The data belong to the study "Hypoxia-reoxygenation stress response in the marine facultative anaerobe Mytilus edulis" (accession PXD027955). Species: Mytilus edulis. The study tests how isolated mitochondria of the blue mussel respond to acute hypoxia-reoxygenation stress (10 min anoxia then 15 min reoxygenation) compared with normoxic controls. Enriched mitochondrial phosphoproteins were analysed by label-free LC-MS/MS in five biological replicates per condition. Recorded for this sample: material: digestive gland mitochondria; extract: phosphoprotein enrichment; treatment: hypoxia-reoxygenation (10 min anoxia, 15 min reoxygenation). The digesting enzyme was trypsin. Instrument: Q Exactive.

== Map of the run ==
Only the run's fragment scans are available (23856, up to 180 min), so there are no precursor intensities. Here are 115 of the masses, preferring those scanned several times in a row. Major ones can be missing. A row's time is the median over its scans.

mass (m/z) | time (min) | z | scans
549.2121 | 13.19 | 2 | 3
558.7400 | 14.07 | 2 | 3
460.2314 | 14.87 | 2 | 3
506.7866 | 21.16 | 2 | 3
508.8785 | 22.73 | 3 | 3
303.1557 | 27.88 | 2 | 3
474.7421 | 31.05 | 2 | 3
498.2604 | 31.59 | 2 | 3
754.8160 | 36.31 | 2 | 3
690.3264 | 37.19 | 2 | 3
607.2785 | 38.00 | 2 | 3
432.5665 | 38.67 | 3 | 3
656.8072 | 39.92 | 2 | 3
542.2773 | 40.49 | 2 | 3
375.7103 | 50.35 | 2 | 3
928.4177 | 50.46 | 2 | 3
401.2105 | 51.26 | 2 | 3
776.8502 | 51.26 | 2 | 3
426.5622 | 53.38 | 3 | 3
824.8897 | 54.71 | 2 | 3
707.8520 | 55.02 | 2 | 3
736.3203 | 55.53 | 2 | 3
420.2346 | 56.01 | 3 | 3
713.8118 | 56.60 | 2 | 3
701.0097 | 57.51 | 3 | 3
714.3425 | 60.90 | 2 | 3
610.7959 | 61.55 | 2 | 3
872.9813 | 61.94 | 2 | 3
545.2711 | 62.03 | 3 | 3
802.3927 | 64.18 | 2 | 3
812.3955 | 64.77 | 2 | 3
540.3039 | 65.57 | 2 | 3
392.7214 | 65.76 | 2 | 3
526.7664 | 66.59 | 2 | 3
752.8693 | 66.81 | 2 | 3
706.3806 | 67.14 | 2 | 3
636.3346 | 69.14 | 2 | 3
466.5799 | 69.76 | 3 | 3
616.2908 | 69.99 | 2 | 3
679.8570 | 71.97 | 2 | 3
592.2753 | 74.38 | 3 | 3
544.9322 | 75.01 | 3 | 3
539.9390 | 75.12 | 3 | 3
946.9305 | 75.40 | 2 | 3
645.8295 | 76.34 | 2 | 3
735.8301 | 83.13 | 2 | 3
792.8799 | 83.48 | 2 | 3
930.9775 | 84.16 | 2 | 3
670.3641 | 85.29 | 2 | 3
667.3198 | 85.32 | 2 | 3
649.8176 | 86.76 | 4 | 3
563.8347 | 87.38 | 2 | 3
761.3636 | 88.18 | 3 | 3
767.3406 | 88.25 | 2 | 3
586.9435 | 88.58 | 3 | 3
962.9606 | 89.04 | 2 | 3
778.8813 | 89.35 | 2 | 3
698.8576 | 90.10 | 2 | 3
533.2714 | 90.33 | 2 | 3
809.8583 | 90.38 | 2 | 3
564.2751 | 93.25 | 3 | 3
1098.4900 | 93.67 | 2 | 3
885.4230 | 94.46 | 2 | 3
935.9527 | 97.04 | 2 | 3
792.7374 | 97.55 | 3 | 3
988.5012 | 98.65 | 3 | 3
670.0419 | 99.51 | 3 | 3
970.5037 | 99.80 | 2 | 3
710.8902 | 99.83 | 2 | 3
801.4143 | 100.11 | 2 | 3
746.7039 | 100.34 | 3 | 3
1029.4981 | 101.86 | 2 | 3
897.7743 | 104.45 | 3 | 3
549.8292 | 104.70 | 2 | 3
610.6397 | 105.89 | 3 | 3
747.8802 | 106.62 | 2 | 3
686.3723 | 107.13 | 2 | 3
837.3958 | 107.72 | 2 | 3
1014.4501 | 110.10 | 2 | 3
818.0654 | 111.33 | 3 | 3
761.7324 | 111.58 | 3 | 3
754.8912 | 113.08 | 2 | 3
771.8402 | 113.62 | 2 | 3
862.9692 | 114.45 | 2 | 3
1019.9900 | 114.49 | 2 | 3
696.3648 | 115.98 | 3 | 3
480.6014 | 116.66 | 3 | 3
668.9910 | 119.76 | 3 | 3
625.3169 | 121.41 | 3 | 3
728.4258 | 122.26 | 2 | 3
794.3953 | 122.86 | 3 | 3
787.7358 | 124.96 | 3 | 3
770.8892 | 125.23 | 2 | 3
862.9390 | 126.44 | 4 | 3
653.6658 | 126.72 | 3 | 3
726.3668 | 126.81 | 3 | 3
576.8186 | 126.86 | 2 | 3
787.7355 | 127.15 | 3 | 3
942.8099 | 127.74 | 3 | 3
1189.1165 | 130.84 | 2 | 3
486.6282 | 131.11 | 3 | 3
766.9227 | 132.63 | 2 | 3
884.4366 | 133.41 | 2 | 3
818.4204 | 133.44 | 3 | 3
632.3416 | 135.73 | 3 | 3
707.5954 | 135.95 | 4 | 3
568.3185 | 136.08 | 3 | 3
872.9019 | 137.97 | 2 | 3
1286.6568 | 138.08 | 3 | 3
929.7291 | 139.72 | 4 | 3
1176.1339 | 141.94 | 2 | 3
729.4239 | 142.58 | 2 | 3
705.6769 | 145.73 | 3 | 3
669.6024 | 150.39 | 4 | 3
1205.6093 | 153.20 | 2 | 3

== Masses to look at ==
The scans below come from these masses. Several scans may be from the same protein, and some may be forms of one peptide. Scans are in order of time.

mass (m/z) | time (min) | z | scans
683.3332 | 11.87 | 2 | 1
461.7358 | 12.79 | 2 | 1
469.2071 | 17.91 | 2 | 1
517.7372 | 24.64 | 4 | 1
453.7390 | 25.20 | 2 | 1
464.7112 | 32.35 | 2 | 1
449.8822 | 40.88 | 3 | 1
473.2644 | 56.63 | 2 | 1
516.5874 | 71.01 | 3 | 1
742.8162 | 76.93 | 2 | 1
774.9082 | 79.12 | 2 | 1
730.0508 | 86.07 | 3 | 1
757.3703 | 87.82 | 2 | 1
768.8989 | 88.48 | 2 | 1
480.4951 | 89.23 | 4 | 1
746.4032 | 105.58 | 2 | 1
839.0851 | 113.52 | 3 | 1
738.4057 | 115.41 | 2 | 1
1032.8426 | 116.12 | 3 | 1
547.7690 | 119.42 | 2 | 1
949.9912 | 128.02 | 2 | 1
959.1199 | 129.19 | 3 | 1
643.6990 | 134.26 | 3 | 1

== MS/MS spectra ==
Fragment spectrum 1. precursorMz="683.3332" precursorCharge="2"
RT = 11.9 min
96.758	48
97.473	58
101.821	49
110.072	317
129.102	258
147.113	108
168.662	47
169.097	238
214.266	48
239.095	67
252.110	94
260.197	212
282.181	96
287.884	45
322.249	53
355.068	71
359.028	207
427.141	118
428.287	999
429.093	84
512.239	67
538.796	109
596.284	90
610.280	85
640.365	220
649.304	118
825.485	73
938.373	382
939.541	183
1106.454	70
Putative peptide: C[Carbamidomethyl]EHNGKPDPALK (0.99)
Source protein: NRCAM (MEDL_64353, A0A8S3VCR4)
Assigned peaks: 110.07 (Imm-H); 129.10 (y1-H2O); 147.11 (y1); 169.10 (int(PA)); 252.11 (int(HN)); 260.20 (y2); 282.18 (int(PAL)); 427.14 (b3); 428.29 (y4); 538.80 (y10++); 610.28 (b11++); 640.37 (y6); 825.49 (y8); 938.37 (b8)

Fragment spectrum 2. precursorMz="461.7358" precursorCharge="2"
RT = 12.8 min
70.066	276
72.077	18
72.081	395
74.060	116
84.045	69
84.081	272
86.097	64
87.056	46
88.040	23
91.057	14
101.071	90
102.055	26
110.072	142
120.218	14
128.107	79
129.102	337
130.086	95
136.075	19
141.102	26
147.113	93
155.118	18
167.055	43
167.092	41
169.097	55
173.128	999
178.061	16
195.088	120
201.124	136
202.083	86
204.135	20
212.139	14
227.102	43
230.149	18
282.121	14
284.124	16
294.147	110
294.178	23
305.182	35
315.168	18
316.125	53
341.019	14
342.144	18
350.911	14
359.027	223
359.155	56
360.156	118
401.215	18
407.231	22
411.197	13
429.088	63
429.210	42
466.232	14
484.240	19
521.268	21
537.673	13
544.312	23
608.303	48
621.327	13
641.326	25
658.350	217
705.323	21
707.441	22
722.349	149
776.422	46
Putative peptide: TVNSNIM[Oxidation]K (0.99)
Source protein: Uncharacterized protein (MEDL_62864, A0A8S3V8P7)
Assigned peaks: 72.08 (Imm-V); 74.06 (a1); 84.08 (Imm-K-NH3); 86.10 (Imm-L/I); 87.06 (Imm-N); 129.10 (y1-H2O); 130.09 (y1-NH3); 147.11 (y1); 173.13 (a2); 201.12 (b2); 202.08 (int(NS)); 230.15 (y2-CH4SO); 294.15 (y2); 315.17 (b3); 316.13 (int(NSN)); 407.23 (y3); 429.21 (int(NSNI)); 521.27 (y4); 608.30 (y5); 658.35 (y6-CH4SO); 705.32 (y6-NH3); 722.35 (y6)

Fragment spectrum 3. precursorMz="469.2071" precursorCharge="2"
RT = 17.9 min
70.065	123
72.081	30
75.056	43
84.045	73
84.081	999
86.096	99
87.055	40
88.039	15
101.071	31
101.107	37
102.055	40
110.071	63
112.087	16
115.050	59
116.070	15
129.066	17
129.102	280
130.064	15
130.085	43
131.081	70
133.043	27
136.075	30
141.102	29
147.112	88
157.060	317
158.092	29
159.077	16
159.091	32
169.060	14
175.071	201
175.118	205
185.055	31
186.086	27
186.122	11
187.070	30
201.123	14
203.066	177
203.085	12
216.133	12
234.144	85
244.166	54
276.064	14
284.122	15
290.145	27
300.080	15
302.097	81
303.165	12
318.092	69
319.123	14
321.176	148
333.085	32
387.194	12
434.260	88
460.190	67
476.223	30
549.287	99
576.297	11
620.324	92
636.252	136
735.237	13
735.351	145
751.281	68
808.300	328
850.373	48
Putative peptide: SDDADLSSK (0.99)
Source protein: methylmalonate-semialdehyde dehydrogenase (CoA acylating) (MEDL_13616, A0A8S3QX71)
Assigned peaks: 84.08 (Imm-K-NH3); 86.10 (Imm-L/I); 88.04 (Imm-D); 101.11 (Imm-K); 129.10 (y1-H2O); 130.09 (y1-NH3); 147.11 (y1); 175.07 (a2); 185.06 (b2-H2O); 203.07 (b2); 216.13 (y2-H2O); 234.14 (y2); 300.08 (b3-H2O); 302.10 (int(DDA)); 303.17 (y3-H2O); 318.09 (b3); 321.18 (y3); 434.26 (y4); 549.29 (y5); 620.32 (y6); 735.35 (y7); 850.37 (y8)

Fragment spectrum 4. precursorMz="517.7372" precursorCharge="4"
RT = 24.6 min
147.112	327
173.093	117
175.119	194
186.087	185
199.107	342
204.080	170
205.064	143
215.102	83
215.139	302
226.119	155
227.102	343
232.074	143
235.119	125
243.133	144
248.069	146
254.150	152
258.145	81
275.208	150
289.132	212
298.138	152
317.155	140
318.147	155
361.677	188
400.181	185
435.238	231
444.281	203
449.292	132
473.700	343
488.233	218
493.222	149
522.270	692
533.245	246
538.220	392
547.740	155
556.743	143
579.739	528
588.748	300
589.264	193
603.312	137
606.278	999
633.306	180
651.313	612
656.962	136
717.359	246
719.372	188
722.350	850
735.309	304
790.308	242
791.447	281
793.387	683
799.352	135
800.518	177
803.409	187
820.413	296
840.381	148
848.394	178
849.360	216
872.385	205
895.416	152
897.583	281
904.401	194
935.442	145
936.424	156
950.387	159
Putative peptide: VPEATRDEM[Oxidation]ETAAESC[Carbamidomethyl]KK (0.99)
Source protein: methylmalonate-semialdehyde dehydrogenase (CoA acylating) (MEDL_13616, A0A8S3QX71)
Assigned peaks: 147.11 (y1); 275.21 (y2); 298.14 (int(PEA)); 317.16 (y5-H2O++); 361.68 (y6++); 435.24 (y3); 522.27 (y4); 633.31 (y5-H2O); 651.31 (y5); 656.96 (y17+++); 722.35 (y6); 793.39 (y7)

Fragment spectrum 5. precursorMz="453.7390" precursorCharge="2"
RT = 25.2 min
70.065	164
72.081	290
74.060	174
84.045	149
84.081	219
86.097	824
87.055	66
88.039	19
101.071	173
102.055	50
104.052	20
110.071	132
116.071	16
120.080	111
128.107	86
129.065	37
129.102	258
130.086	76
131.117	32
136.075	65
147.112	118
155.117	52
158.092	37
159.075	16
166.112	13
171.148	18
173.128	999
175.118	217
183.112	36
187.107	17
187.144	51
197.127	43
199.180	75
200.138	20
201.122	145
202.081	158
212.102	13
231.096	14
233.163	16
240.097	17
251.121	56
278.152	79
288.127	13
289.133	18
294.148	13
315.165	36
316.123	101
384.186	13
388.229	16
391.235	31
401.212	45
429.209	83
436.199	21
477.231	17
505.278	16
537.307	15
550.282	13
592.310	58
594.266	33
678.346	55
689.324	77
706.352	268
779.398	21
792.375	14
Relative to scan 2, this peptide measures about 15.99 Da lighter. Shared peaks include that scan's b2, b3 and y1. Shifted by that mass: scan 2's y2 to 278.15, y3 to 391.24, y4 to 505.28, y5 to 592.31, y6 to 706.35.
Putative peptide: TVNSNIMK (0.99)
Source protein: Uncharacterized protein (MEDL_62864, A0A8S3V8P7)
Assigned peaks: 72.08 (Imm-V); 74.06 (a1); 84.08 (Imm-K-NH3); 86.10 (Imm-L/I); 87.06 (Imm-N); 104.05 (Imm-M); 129.10 (y1-H2O); 130.09 (y1-NH3); 147.11 (y1); 173.13 (a2); 183.11 (b2-H2O); 201.12 (b2); 202.08 (int(NS)); 278.15 (y2); 315.17 (b3); 316.12 (int(NSN)); 384.19 (b4-H2O); 391.24 (y3); 429.21 (int(NSNI)); 505.28 (y4); 592.31 (y5); 689.32 (y6-NH3); 706.35 (y6)

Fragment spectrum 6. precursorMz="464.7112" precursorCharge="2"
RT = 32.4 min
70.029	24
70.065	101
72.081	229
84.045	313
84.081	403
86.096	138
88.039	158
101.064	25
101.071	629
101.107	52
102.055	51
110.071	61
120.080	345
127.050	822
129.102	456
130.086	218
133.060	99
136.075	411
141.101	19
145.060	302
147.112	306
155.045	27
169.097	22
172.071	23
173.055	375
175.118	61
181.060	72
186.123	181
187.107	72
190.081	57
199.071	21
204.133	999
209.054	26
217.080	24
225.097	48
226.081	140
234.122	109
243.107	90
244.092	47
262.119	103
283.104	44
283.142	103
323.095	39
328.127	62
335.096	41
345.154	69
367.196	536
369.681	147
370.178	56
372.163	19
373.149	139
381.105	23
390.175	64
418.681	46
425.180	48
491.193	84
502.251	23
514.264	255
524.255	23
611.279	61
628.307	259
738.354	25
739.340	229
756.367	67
Putative peptide: GDQNFYGK (0.99)
Source protein: methylmalonate-semialdehyde dehydrogenase (CoA acylating) (MEDL_13616, A0A8S3QX71)
Assigned peaks: 84.05 (Imm-Q-NH3); 84.08 (Imm-K-NH3); 88.04 (Imm-D); 101.07 (Imm-Q); 101.11 (Imm-K); 120.08 (Imm-F); 129.10 (y1-H2O); 130.09 (y1-NH3); 136.08 (Imm-Y); 145.06 (a2); 147.11 (y1); 155.05 (b2-H2O); 173.06 (b2); 186.12 (y2-H2O); 187.11 (y2-NH3); 204.13 (y2); 234.12 (int(NF-CO)); 243.11 (int(QN)); 244.09 (int(DQ)); 262.12 (int(NF)); 283.10 (b3-H2O); 367.20 (y3); 390.18 (int(QNF)); 425.18 (int(NFY)); 514.26 (y4); 611.28 (y5-NH3); 628.31 (y5); 739.34 (y6-NH3); 756.37 (y6)

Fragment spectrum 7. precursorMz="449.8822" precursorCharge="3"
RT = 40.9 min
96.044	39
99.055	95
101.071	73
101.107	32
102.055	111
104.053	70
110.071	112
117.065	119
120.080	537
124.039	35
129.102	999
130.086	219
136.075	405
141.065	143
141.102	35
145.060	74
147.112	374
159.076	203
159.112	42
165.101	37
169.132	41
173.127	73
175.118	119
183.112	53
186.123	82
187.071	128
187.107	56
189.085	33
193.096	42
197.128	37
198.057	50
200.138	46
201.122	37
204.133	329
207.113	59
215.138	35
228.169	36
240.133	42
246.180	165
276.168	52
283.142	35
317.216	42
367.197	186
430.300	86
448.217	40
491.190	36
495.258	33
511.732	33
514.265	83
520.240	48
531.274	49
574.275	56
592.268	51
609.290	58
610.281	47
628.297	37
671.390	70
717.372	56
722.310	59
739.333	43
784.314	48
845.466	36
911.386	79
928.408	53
Compared with scan 6, the neutral mass is about 419.22 Da heavier. Shared peaks include that scan's y1, y2, y3 and y4. Moved by the same mass: scan 6's b2 to 592.27 (b6 here).
Putative peptide: GSFKGDQNFYGK (0.99)
Source protein: methylmalonate-semialdehyde dehydrogenase (CoA acylating) (MEDL_13616, A0A8S3QX71)
Assigned peaks: 101.07 (Imm-Q); 101.11 (Imm-K); 117.07 (a2); 120.08 (Imm-F); 129.10 (y1-H2O); 130.09 (y1-NH3); 136.08 (Imm-Y); 145.06 (b2); 147.11 (y1); 186.12 (y2-H2O); 187.11 (y2-NH3); 204.13 (y2); 276.17 (int(FK)); 367.20 (y3); 448.22 (int(FKGD)); 514.27 (y4); 520.24 (y9-NH3++); 592.27 (b6); 739.33 (y6-NH3); 911.39 (y8-NH3); 928.41 (y8)

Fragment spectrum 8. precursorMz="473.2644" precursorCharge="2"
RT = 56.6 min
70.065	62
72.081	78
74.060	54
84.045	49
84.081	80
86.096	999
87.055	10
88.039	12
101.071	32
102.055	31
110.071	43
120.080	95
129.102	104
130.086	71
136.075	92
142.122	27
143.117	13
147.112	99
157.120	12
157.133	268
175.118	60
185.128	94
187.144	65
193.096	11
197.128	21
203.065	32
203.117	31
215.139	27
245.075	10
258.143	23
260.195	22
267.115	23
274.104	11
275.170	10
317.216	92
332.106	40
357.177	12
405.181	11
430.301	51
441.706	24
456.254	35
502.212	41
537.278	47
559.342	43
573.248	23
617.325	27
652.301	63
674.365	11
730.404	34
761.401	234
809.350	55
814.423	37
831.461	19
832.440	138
Putative peptide: LASDEIGIK (0.99)
Source protein: Band 7 domain-containing protein (MEDL_3242, A0A8S3PZF0)
Assigned peaks: 84.05 (Imm-E-H2O); 84.08 (Imm-K-NH3); 86.10 (Imm-L/I); 88.04 (Imm-D); 102.06 (Imm-E); 129.10 (y1-H2O); 130.09 (y1-NH3); 147.11 (y1); 157.13 (a2); 185.13 (b2); 203.07 (int(SD)); 245.08 (int(DE)); 260.20 (y2); 274.10 (int(ASD)); 317.22 (y3); 332.11 (int(SDE)); 430.30 (y4); 559.34 (y5); 674.37 (y6); 761.40 (y7); 814.42 (y8-H2O); 832.44 (y8)

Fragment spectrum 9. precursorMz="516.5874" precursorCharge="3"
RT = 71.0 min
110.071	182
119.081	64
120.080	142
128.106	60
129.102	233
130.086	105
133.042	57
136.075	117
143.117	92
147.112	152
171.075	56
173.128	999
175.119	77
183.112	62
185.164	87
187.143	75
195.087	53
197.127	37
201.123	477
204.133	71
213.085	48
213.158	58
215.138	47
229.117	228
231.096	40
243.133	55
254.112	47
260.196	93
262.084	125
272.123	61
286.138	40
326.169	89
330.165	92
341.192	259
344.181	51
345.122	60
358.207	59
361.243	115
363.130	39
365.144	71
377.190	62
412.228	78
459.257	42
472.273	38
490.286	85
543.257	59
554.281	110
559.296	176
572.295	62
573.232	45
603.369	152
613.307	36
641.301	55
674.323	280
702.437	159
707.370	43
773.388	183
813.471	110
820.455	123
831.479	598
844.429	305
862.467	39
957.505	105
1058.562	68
Putative peptide: VETC[Carbamidomethyl]TIAVDFAHGK (0.99)
Source protein: Hydroxysteroid dehydrogenase-like protein 1,Very-long-chain 3-oxoacyl-CoA reductase,Very-long-chain 3-oxoacyl-CoA reductase-B,Inactive hydroxysteroid dehydrogenase-like protein 1 (MEDL_39692, A0A8S3T7W0)
Assigned peaks: 110.07 (Imm-H); 120.08 (Imm-F); 129.10 (y1-H2O); 130.09 (y1-NH3); 133.04 (Imm-C(cam)); 147.11 (y1); 201.12 (a2); 204.13 (y2); 229.12 (b2); 286.14 (int(AVD)); 330.17 (b3); 341.19 (y3); 345.12 (int(TC[Carbamidomethyl]T-H2O)); 363.13 (int(TC[Carbamidomethyl]T)); 412.23 (y4); 559.30 (y5); 573.23 (b5-H2O); 674.32 (y6); 773.39 (y7); 844.43 (y8); 957.51 (y9); 1058.56 (y10)

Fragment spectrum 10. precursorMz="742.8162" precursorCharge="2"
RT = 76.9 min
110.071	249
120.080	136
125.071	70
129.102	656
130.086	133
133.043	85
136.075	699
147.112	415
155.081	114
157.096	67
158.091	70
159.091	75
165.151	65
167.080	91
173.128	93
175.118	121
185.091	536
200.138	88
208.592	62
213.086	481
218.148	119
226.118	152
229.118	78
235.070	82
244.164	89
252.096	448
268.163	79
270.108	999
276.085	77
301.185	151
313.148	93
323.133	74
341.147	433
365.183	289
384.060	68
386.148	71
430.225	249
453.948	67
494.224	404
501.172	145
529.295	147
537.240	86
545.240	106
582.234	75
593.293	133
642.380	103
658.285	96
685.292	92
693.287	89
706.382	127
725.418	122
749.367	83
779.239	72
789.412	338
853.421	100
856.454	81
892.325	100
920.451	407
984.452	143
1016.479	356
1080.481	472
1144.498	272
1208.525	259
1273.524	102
Putative peptide: DPGAC[Carbamidomethyl]MM[Oxidation]LVEM[Oxidation]AK (0.90); else DPGAC[Carbamidomethyl]M[Oxidation]MLVEM[Oxidation]AK (0.10)
Localization is not certain.
Source protein: methylmalonate-semialdehyde dehydrogenase (CoA acylating) (MEDL_13616, A0A8S3QX71)
Assigned peaks under the best match: 129.10 (y1-H2O); 130.09 (y1-NH3); 133.04 (Imm-C(cam)); 147.11 (y1); 155.08 (int(PG)); 185.09 (a2); 200.14 (y2-H2O); 213.09 (b2); 218.15 (y2); 226.12 (int(PGA)); 229.12 (int(VE)); 252.10 (b3-H2O); 270.11 (b3); 301.19 (y3-CH4SO); 313.15 (a4); 323.13 (b4-H2O); 341.15 (b4); 365.18 (y3); 386.15 (int(PGAC[Carbamidomethyl])); 430.23 (y4-CH4SO); 494.22 (y4); 501.17 (b5); 529.30 (y5-CH4SO); 593.29 (y5); 642.38 (y6-CH4SO); 685.29 (y12++); 706.38 (y6); 779.24 (b7); 789.41 (y7-CH4SO); 853.42 (y7); 892.33 (b8); 920.45 (y8-CH4SO); 984.45 (y8); 1080.48 (y9-CH4SO); 1144.50 (y9)

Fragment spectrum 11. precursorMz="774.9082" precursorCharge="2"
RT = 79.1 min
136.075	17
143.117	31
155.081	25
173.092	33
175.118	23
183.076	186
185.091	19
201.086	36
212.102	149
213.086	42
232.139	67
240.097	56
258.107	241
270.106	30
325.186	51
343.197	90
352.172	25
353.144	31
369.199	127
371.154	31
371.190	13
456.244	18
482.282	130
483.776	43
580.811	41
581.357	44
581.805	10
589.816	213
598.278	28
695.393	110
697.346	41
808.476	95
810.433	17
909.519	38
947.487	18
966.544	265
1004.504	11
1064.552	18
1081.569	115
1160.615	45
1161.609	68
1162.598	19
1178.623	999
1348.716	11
Putative peptide: EAGLPDGTLNVIHGR (0.99)
Source protein: methylmalonate-semialdehyde dehydrogenase (CoA acylating) (MEDL_13616, A0A8S3QX71)
Assigned peaks: 173.09 (a2); 175.12 (y1); 183.08 (b2-H2O); 185.09 (int(PD-CO)); 201.09 (b2); 213.09 (int(PD)); 232.14 (y2); 240.10 (b3-H2O); 258.11 (b3); 270.11 (int(PDG)); 343.20 (a4); 352.17 (y3-NH3); 369.20 (y3); 371.15 (int(PDGT)); 371.19 (b4); 482.28 (y4); 483.78 (y9++); 580.81 (y11-H2O++); 589.82 (y11++); 598.28 (int(PDGTLN)); 695.39 (y6); 808.48 (y7); 909.52 (y8); 966.54 (y9); 1064.55 (y10-NH3); 1081.57 (y10); 1160.62 (y11-H2O); 1162.60 (b12-H2O); 1178.62 (y11); 1348.72 (y13)

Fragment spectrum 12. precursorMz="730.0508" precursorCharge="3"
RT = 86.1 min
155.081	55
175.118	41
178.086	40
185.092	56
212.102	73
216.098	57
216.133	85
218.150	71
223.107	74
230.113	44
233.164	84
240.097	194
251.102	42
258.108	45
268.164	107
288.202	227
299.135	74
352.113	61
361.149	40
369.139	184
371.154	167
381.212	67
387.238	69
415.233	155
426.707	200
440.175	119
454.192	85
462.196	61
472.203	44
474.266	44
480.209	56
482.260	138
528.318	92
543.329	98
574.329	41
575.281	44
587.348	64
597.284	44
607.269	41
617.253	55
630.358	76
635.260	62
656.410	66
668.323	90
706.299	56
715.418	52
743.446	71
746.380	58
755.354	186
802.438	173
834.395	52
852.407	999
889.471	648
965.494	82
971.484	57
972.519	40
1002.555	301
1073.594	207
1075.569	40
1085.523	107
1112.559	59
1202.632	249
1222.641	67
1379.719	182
Putative peptide: YSQTLSKPGLFIPSADTYAK via the M+1 peak (0.99)
Source protein: Hydroxysteroid dehydrogenase-like protein 1,Very-long-chain 3-oxoacyl-CoA reductase,Very-long-chain 3-oxoacyl-CoA reductase-B,Inactive hydroxysteroid dehydrogenase-like protein 1 (MEDL_39692, A0A8S3T7W0)
Assigned peaks: 218.15 (y2); 223.11 (a2); 251.10 (b2); 268.16 (int(PGL)); 361.15 (b3-H2O); 371.15 (int(PSAD)); 381.21 (y3); 415.23 (int(PGLF)); 426.71 (y8++); 462.20 (b4-H2O); 472.20 (int(PSADT)); 480.21 (b4); 482.26 (y4); 528.32 (int(PGLFI)); 575.28 (b5-H2O); 597.28 (y5); 635.26 (int(PSADTY)); 668.32 (y6); 755.35 (y7); 834.40 (y8-H2O); 852.41 (y8); 965.49 (y9); 1075.57 (b10); 1112.56 (y10); 1222.64 (b11); 1379.72 (y13)

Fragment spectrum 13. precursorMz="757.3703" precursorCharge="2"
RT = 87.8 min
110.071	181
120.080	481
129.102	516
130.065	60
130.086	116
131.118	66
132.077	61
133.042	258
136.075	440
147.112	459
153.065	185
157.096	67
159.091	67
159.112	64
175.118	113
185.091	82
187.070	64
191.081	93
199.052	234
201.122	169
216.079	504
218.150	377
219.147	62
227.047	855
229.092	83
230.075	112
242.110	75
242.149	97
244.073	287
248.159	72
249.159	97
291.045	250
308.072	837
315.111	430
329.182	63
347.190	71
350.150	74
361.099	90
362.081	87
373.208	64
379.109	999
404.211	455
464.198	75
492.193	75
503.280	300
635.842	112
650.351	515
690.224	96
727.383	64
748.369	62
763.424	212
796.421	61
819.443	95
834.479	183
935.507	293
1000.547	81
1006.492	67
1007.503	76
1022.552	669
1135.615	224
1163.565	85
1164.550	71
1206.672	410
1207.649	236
Putative peptide: C[Carbamidomethyl]M[Oxidation]ALSTAIFVGEAK (0.99)
Source protein: methylmalonate-semialdehyde dehydrogenase (CoA acylating) (MEDL_13616, A0A8S3QX71)
Assigned peaks: 120.08 (Imm-F); 129.10 (y1-H2O); 130.09 (y1-NH3); 133.04 (a1); 147.11 (y1); 157.10 (int(VG)); 187.07 (int(GE)); 201.12 (y2-NH3); 218.15 (y2); 244.07 (b2-CH4SO); 308.07 (b2); 315.11 (b3-CH4SO); 329.18 (y3-H2O); 347.19 (y3); 361.10 (b3-H2O); 373.21 (int(ALST)); 379.11 (b3); 404.21 (y4); 464.20 (a4); 492.19 (b4); 503.28 (y5); 650.35 (y6); 748.37 (prec-H2O++); 763.42 (y7); 834.48 (y8); 935.51 (y9); 1022.55 (y10); 1135.62 (y11); 1206.67 (y12)

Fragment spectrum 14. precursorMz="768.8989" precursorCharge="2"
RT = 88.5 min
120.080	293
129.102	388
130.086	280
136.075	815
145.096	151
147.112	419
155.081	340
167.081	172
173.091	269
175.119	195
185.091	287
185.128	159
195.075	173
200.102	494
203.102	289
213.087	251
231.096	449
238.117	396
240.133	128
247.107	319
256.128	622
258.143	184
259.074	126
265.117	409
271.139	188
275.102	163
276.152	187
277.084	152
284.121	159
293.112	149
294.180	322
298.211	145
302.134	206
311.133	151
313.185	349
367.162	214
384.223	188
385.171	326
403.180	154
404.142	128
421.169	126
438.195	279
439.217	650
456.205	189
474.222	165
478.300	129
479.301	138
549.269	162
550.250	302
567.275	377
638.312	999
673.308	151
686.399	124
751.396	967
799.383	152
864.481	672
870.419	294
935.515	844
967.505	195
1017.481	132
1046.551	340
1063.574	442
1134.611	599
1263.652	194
Putative peptide: ATTEAQAIIAQYEK (0.99)
Source protein: Band 7 domain-containing protein (MEDL_3242, A0A8S3PZF0)
Assigned peaks: 129.10 (y1-H2O); 130.09 (y1-NH3); 136.08 (Imm-Y); 145.10 (a2); 147.11 (y1); 155.08 (b2-H2O); 173.09 (b2); 185.09 (int(TT-H2O)); 185.13 (int(AI)); 200.10 (int(AQ)); 203.10 (int(TT)); 213.09 (int(TE-H2O)); 231.10 (int(TE)); 256.13 (b3-H2O); 258.14 (y2-H2O); 265.12 (int(YE-CO)); 271.14 (int(AQA)); 275.10 (int(YE-H2O)); 276.15 (y2); 284.12 (int(TEA-H2O)); 293.11 (int(YE)); 298.21 (int(AII)); 302.13 (int(TEA)); 313.19 (int(QAI)); 384.22 (int(AQAI)); 385.17 (b4-H2O); 403.18 (b4); 421.17 (int(QYE)); 439.22 (y3); 456.21 (b5-H2O); 474.22 (b5); 549.27 (y4-H2O); 550.25 (y4-NH3); 567.28 (y4); 638.31 (y5); 673.31 (b7); 751.40 (y6); 864.48 (y7); 935.52 (y8); 1046.55 (y9-NH3); 1063.57 (y9); 1134.61 (y10); 1263.65 (y11)

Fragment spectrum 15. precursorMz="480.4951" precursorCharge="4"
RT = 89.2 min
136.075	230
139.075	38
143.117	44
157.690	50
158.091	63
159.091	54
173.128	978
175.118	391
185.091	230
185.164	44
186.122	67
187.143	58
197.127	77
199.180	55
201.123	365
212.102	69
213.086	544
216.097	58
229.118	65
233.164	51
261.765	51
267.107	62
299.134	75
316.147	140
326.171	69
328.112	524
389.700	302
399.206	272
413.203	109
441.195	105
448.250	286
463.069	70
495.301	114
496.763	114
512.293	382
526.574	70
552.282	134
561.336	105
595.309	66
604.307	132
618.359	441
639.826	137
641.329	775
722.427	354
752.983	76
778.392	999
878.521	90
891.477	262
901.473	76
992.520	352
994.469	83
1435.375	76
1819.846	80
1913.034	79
Putative peptide: SIDPDLASQTIHEISHR (0.99)
Source protein: Potassium channel subfamily T member 2 (MEDL_11898, A0A8S3QQX7)
Assigned peaks: 158.09 (y1-NH3); 173.13 (a2); 175.12 (y1); 185.09 (int(DP-CO)); 201.12 (b2); 213.09 (int(DP)); 216.10 (int(SQ)); 229.12 (int(ID)); 267.11 (int(HE)); 316.15 (b3); 326.17 (int(IDP)); 328.11 (int(DPD)); 389.70 (y6++); 399.21 (y3); 413.20 (b4); 441.20 (int(IDPD)); 496.76 (y8++); 512.29 (y4); 552.28 (y9-NH3++); 595.31 (y10-H2O++); 604.31 (y10++); 639.83 (b12++); 641.33 (y5); 778.39 (y6); 891.48 (y7); 992.52 (y8)

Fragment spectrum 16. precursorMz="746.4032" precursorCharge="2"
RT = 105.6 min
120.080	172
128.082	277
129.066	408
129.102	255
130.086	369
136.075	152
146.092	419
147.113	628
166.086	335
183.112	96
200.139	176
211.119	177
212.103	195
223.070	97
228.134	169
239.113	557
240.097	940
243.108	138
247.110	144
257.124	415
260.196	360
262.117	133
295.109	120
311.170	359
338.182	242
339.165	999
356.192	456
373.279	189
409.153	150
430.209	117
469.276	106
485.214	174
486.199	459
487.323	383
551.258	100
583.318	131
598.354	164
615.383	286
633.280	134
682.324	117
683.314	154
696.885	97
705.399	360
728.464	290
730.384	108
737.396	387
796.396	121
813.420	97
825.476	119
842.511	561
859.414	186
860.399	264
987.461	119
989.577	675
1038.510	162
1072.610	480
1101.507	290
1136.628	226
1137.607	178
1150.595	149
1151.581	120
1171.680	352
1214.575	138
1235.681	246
Putative peptide: QQVM[Oxidation]FNLQNLIK (0.99)
Source protein: methylmalonate-semialdehyde dehydrogenase (CoA acylating) (MEDL_13616, A0A8S3QX71)
Assigned peaks: 120.08 (Imm-F); 129.10 (y1-H2O); 130.09 (y1-NH3); 147.11 (y1); 200.14 (int(QV-CO)); 228.13 (int(QV)); 239.11 (b2-H2O); 240.10 (b2-NH3); 243.11 (int(QN)); 247.11 (int(VM[Oxidation])); 257.12 (b2); 260.20 (y2); 262.12 (int(FN)); 295.11 (int(M[Oxidation]F)); 338.18 (b3-H2O); 339.17 (b3-NH3); 356.19 (b3); 373.28 (y3); 409.15 (int(M[Oxidation]FN)); 469.28 (int(LQNL)); 485.21 (b4-H2O); 486.20 (b4-NH3); 487.32 (y4); 598.35 (y5-NH3); 615.38 (y5); 728.46 (y6); 737.40 (prec-H2O++); 813.42 (b7-CH4SO); 825.48 (y7-NH3); 842.51 (y7); 859.41 (b7-H2O); 860.40 (b7-NH3); 987.46 (b8-H2O); 989.58 (y8); 1072.61 (y9-CH4SO); 1101.51 (b9-H2O); 1171.68 (y10-CH4SO); 1235.68 (y10)

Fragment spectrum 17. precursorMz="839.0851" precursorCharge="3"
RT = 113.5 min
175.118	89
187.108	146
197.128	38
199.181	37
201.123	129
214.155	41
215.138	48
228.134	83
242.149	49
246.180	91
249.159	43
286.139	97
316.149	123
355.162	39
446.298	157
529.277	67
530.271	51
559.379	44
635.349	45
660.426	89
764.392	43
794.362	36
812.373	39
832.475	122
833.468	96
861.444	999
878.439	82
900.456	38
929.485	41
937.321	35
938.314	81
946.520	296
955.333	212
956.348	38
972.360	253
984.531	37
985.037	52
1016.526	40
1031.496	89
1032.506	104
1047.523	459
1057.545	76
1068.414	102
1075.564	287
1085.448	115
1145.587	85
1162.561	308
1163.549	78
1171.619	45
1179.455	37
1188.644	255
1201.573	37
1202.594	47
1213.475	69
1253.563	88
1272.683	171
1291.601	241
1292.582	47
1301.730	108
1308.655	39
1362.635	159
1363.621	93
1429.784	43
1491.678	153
Putative peptide: INNNDDDGNIQILENGDTLSIVK via the M+1 peak (0.99)
Source protein: NRCAM (MEDL_64353, A0A8S3VCR4)
Assigned peaks: 215.14 (y4-NH3++); 228.13 (b2); 246.18 (y2); 446.30 (y4); 529.28 (y10-H2O++); 559.38 (y5); 660.43 (y6); 832.48 (y8); 929.49 (y9-NH3); 946.52 (y9); 955.33 (b9-NH3); 972.36 (b9); 1057.55 (y10-H2O); 1068.41 (b10-NH3); 1075.56 (y10); 1085.45 (b10); 1171.62 (y11-NH3); 1188.64 (y11); 1301.73 (y12); 1429.78 (y13)

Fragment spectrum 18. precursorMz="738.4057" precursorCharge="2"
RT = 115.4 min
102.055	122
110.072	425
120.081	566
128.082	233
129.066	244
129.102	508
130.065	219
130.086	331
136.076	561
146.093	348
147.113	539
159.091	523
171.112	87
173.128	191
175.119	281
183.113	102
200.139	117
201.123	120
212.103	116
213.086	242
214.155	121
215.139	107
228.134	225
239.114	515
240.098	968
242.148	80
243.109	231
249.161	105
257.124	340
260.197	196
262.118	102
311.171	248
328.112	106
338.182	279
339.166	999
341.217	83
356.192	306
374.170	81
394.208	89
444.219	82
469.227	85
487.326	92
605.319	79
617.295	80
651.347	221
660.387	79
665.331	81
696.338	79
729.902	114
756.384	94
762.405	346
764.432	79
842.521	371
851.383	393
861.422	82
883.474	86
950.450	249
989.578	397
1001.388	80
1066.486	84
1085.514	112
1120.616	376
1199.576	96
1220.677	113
Relative to scan 16, this peptide measures about 15.99 Da lighter. Recurring here: scan 16's b2, b3, y1, y2, y4 and y8.
Putative peptide: QQVMFNLQNLIK (0.99)
Source protein: methylmalonate-semialdehyde dehydrogenase (CoA acylating) (MEDL_13616, A0A8S3QX71)
Assigned peaks: 120.08 (Imm-F); 129.10 (y1-H2O); 130.09 (y1-NH3); 147.11 (y1); 200.14 (int(QV-CO)); 214.16 (int(LQ-CO)); 228.13 (int(QV)); 239.11 (b2-H2O); 240.10 (b2-NH3); 242.15 (int(LQ)); 243.11 (int(QN)); 257.12 (b2); 260.20 (y2); 262.12 (int(FN)); 338.18 (b3-H2O); 339.17 (b3-NH3); 341.22 (int(NLI)); 356.19 (b3); 469.23 (b4-H2O); 487.33 (y4); 861.42 (b7); 989.58 (y8); 1085.51 (b9-H2O); 1120.62 (y9); 1199.58 (b10-NH3)

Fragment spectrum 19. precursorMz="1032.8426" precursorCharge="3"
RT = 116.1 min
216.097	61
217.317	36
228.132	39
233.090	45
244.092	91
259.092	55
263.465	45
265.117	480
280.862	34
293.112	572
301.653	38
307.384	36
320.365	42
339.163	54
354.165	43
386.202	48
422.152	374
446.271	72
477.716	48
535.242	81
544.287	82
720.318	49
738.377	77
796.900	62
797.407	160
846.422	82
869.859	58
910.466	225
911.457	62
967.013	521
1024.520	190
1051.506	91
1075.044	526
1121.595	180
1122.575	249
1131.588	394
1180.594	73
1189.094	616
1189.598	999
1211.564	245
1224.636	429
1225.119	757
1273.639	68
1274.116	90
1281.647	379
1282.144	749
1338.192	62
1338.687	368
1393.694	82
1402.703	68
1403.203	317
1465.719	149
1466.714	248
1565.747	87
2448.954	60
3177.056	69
Putative peptide: YEELNADITDLQVSNIARPSEYESAIR (0.99)
Source protein: Band 7 domain-containing protein (MEDL_3242, A0A8S3PZF0)
Assigned peaks: 228.13 (int(LN)); 259.09 (int(EE)); 265.12 (a2); 293.11 (b2); 386.20 (int(SNIA)); 422.15 (b3); 446.27 (y4); 535.24 (b4); 720.32 (b6); 738.38 (y6); 796.90 (y14++); 910.47 (y16++); 967.01 (y17++); 1024.52 (y18++); 1051.51 (y9); 1075.04 (y19++); 1122.58 (y20-H2O++); 1131.59 (y20++); 1180.59 (y21-NH3++); 1189.09 (y21++); 1189.60 (y10-H2O); 1224.64 (y22++); 1281.65 (y23++); 1282.14 (y23++ 13C); 1338.19 (y24++); 1393.69 (y25-H2O++); 1402.70 (y25++)

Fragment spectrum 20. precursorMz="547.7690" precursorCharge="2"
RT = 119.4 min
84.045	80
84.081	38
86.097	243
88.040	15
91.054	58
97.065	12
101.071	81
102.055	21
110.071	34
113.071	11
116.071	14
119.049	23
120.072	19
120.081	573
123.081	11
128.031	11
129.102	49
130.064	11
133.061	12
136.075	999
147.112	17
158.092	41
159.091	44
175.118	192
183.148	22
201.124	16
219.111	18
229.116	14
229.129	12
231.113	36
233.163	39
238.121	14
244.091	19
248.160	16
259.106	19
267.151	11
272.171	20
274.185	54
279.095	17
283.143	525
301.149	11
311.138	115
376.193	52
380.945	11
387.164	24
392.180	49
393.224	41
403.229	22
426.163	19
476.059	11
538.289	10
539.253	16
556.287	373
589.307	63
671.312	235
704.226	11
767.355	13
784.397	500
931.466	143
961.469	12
Putative peptide: YFLDYFAR (0.99)
Source protein: Hydroxysteroid dehydrogenase-like protein 1,Very-long-chain 3-oxoacyl-CoA reductase,Very-long-chain 3-oxoacyl-CoA reductase-B,Inactive hydroxysteroid dehydrogenase-like protein 1 (MEDL_39692, A0A8S3T7W0)
Assigned peaks: 86.10 (Imm-L/I); 88.04 (Imm-D); 120.08 (Imm-F); 136.08 (Imm-Y); 158.09 (y1-NH3); 175.12 (y1); 201.12 (int(LD-CO)); 219.11 (int(FA)); 229.12 (int(LD)); 229.13 (y2-NH3); 279.10 (int(DY)); 283.14 (a2); 311.14 (b2); 392.18 (int(LDY)); 393.22 (y3); 426.16 (int(DYF)); 539.25 (b4); 556.29 (y4); 671.31 (y5); 784.40 (y6); 931.47 (y7)

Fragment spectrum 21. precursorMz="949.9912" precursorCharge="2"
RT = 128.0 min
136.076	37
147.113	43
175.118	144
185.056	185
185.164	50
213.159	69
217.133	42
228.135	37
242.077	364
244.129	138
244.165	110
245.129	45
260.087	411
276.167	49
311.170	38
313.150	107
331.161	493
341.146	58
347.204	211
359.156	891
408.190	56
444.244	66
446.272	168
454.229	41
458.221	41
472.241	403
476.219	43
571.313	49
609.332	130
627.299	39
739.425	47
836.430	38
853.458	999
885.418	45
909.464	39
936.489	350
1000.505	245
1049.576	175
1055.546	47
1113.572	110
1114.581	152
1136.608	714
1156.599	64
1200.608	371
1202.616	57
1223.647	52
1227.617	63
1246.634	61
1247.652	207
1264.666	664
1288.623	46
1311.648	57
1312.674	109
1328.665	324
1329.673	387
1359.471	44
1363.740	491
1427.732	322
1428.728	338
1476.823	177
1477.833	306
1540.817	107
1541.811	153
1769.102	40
Putative peptide: DSGVIVQSLM[Oxidation]PFYVATR (0.99)
Source protein: Hydroxysteroid dehydrogenase-like protein 1,Very-long-chain 3-oxoacyl-CoA reductase,Very-long-chain 3-oxoacyl-CoA reductase-B,Inactive hydroxysteroid dehydrogenase-like protein 1 (MEDL_39692, A0A8S3T7W0)
Assigned peaks: 136.08 (Imm-Y); 175.12 (y1); 185.06 (b2-H2O); 185.16 (int(VI-CO)); 213.16 (int(VI)); 217.13 (int(PF-CO)); 228.14 (int(VQ)); 242.08 (b3-H2O); 244.13 (int(SGV)); 245.13 (int(PF)); 260.09 (b3); 276.17 (y2); 331.16 (a4); 341.15 (b4-H2O); 347.20 (y3); 359.16 (b4); 408.19 (int(PFY)); 444.24 (a5); 446.27 (y4); 454.23 (b5-H2O); 472.24 (b5); 476.22 (int(QSLM[Oxidation])); 571.31 (b6); 609.33 (y5); 836.43 (y7-NH3); 853.46 (y7); 936.49 (y8-CH4SO); 1000.51 (y8); 1049.58 (y9-CH4SO); 1113.57 (y9); 1114.58 (y9 13C); 1136.61 (y10-CH4SO); 1200.61 (y10); 1264.67 (y11-CH4SO); 1311.65 (y11-NH3); 1328.67 (y11); 1329.67 (y11 13C); 1363.74 (y12-CH4SO); 1427.73 (y12); 1428.73 (y12 13C); 1476.82 (y13-CH4SO); 1477.83 (y13-CH4SO 13C); 1540.82 (y13); 1541.81 (y13 13C)

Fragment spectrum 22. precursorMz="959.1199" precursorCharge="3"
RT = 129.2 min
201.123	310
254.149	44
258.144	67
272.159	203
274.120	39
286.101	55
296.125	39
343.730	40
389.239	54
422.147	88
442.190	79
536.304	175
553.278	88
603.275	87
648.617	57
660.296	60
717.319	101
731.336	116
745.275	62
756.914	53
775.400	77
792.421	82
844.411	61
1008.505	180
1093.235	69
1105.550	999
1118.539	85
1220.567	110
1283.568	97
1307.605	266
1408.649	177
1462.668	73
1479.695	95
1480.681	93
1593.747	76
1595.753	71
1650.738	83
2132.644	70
Putative peptide: SLAYGEGAIFNC[Carbamidomethyl]LATSDPSEQQFLEK (0.90)
Source protein: NRCAM (MEDL_64353, A0A8S3VCR4)
Assigned peaks: 201.12 (b2); 254.15 (b3-H2O); 258.14 (y2-H2O); 272.16 (b3); 274.12 (int(C[Carbamidomethyl]L)); 389.24 (y3); 422.15 (int(FNC[Carbamidomethyl])); 442.19 (int(PSEQ)); 536.30 (y4); 553.28 (y9++); 603.28 (b6-H2O); 660.30 (b7-H2O); 717.32 (int(PSEQQF)); 731.34 (b8-H2O); 775.40 (y6-NH3); 792.42 (y6); 844.41 (b9-H2O); 1008.51 (y8); 1105.55 (y9); 1220.57 (y10); 1283.57 (b12); 1307.61 (y11); 1408.65 (y12); 1462.67 (y13-NH3); 1479.70 (y13)

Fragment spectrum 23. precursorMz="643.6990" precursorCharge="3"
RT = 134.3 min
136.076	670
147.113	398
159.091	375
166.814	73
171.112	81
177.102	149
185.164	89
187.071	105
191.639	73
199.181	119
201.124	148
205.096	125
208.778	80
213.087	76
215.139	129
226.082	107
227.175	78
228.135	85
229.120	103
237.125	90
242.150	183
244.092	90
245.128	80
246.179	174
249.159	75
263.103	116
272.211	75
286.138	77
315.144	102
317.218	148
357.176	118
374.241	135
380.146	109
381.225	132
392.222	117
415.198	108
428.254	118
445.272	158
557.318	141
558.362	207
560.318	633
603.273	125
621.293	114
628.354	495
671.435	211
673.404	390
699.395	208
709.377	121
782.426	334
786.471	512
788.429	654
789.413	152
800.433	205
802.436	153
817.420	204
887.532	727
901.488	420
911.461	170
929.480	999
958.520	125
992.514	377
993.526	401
Putative peptide: RPFGVAATEITDILQGLK (0.99)
Source protein: DOCK1 (MEDL_5182, A0A8S3Q4U3)
Assigned peaks: 147.11 (y1); 228.14 (int(GVA)); 242.15 (int(VAA)); 317.22 (y3); 428.25 (y4-NH3); 445.27 (y4); 557.32 (b5); 558.36 (y5); 628.35 (b6); 671.44 (y6); 699.40 (b7); 782.43 (b8-H2O); 786.47 (y7); 800.43 (b8); 887.53 (y8); 901.49 (a9); 911.46 (b9-H2O); 929.48 (b9)

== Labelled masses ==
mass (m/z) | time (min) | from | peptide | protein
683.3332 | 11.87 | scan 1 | C[Carbamidomethyl]EHNGKPDPALK | NRCAM (A0A8S3VCR4)
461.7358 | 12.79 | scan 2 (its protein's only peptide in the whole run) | TVNSNIM[Oxidation]K | Uncharacterized protein (A0A8S3V8P7) (rests on one peptide)
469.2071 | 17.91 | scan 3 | SDDADLSSK | methylmalonate-semialdehyde dehydrogenase (CoA acylating) (A0A8S3QX71)
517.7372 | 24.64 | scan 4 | VPEATRDEM[Oxidation]ETAAESC[Carbamidomethyl]KK | methylmalonate-semialdehyde dehydrogenase (CoA acylating) (A0A8S3QX71)
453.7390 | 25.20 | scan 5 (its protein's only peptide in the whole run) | TVNSNIMK | Uncharacterized protein (A0A8S3V8P7) (rests on one peptide)
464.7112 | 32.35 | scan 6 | GDQNFYGK | methylmalonate-semialdehyde dehydrogenase (CoA acylating) (A0A8S3QX71)
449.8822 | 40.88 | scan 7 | GSFKGDQNFYGK | methylmalonate-semialdehyde dehydrogenase (CoA acylating) (A0A8S3QX71)
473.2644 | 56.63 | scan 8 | LASDEIGIK | Band 7 domain-containing protein (A0A8S3PZF0)
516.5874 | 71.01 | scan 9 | VETC[Carbamidomethyl]TIAVDFAHGK | Hydroxysteroid dehydrogenase-like protein 1,Very-long-chain 3-oxoacyl-CoA reductase,Very-long-chain 3-oxoacyl-CoA reductase-B,Inactive hydroxysteroid dehydrogenase-like protein 1 (A0A8S3T7W0)
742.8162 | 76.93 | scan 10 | DPGAC[Carbamidomethyl]MM[Oxidation]LVEM[Oxidation]AK (site uncertain) | methylmalonate-semialdehyde dehydrogenase (CoA acylating) (A0A8S3QX71)
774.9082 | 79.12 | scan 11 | EAGLPDGTLNVIHGR | methylmalonate-semialdehyde dehydrogenase (CoA acylating) (A0A8S3QX71)
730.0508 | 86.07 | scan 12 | YSQTLSKPGLFIPSADTYAK via the M+1 peak | Hydroxysteroid dehydrogenase-like protein 1,Very-long-chain 3-oxoacyl-CoA reductase,Very-long-chain 3-oxoacyl-CoA reductase-B,Inactive hydroxysteroid dehydrogenase-like protein 1 (A0A8S3T7W0)
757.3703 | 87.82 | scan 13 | C[Carbamidomethyl]M[Oxidation]ALSTAIFVGEAK | methylmalonate-semialdehyde dehydrogenase (CoA acylating) (A0A8S3QX71)
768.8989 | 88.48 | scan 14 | ATTEAQAIIAQYEK | Band 7 domain-containing protein (A0A8S3PZF0)
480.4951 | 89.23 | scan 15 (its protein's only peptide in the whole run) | SIDPDLASQTIHEISHR | Potassium channel subfamily T member 2 (A0A8S3QQX7) (rests on one peptide)
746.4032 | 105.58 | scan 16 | QQVM[Oxidation]FNLQNLIK | methylmalonate-semialdehyde dehydrogenase (CoA acylating) (A0A8S3QX71)
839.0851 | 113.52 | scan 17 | INNNDDDGNIQILENGDTLSIVK via the M+1 peak | NRCAM (A0A8S3VCR4)
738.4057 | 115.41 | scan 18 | QQVMFNLQNLIK | methylmalonate-semialdehyde dehydrogenase (CoA acylating) (A0A8S3QX71)
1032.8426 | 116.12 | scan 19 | YEELNADITDLQVSNIARPSEYESAIR | Band 7 domain-containing protein (A0A8S3PZF0)
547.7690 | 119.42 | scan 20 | YFLDYFAR | Hydroxysteroid dehydrogenase-like protein 1,Very-long-chain 3-oxoacyl-CoA reductase,Very-long-chain 3-oxoacyl-CoA reductase-B,Inactive hydroxysteroid dehydrogenase-like protein 1 (A0A8S3T7W0)
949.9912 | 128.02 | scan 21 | DSGVIVQSLM[Oxidation]PFYVATR | Hydroxysteroid dehydrogenase-like protein 1,Very-long-chain 3-oxoacyl-CoA reductase,Very-long-chain 3-oxoacyl-CoA reductase-B,Inactive hydroxysteroid dehydrogenase-like protein 1 (A0A8S3T7W0)
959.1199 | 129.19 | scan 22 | SLAYGEGAIFNC[Carbamidomethyl]LATSDPSEQQFLEK | NRCAM (A0A8S3VCR4)
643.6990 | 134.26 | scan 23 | RPFGVAATEITDILQGLK | DOCK1 (A0A8S3Q4U3)

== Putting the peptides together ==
- Scans 1, 17 and 22: 3 peptides of NRCAM (MEDL_64353, A0A8S3VCR4). These scans cover residues 522-533, 600-625 and 634-656 of its 1271 residues.
- Scans 3, 4, 6, 7, 10, 11, 13, 16 and 18: 8 peptides of methylmalonate-semialdehyde dehydrogenase (CoA acylating) (MEDL_13616, A0A8S3QX71). These scans cover residues 55-72, 86-97, 198-225, 301-314, 473-484 and 502-510 of its 520 residues.
- Scans 8, 14 and 19: 3 peptides of Band 7 domain-containing protein (MEDL_3242, A0A8S3PZF0). These scans cover residues 32-40, 162-188 and 240-253 of its 298 residues.
- Scans 9, 12, 20 and 21: 4 peptides of Hydroxysteroid dehydrogenase-like protein 1,Very-long-chain 3-oxoacyl-CoA reductase,Very-long-chain 3-oxoacyl-CoA reductase-B,Inactive hydroxysteroid dehydrogenase-like protein 1 (MEDL_39692, A0A8S3T7W0). These scans cover residues 117-130, 261-268, 276-292 and 296-315 of its 386 residues.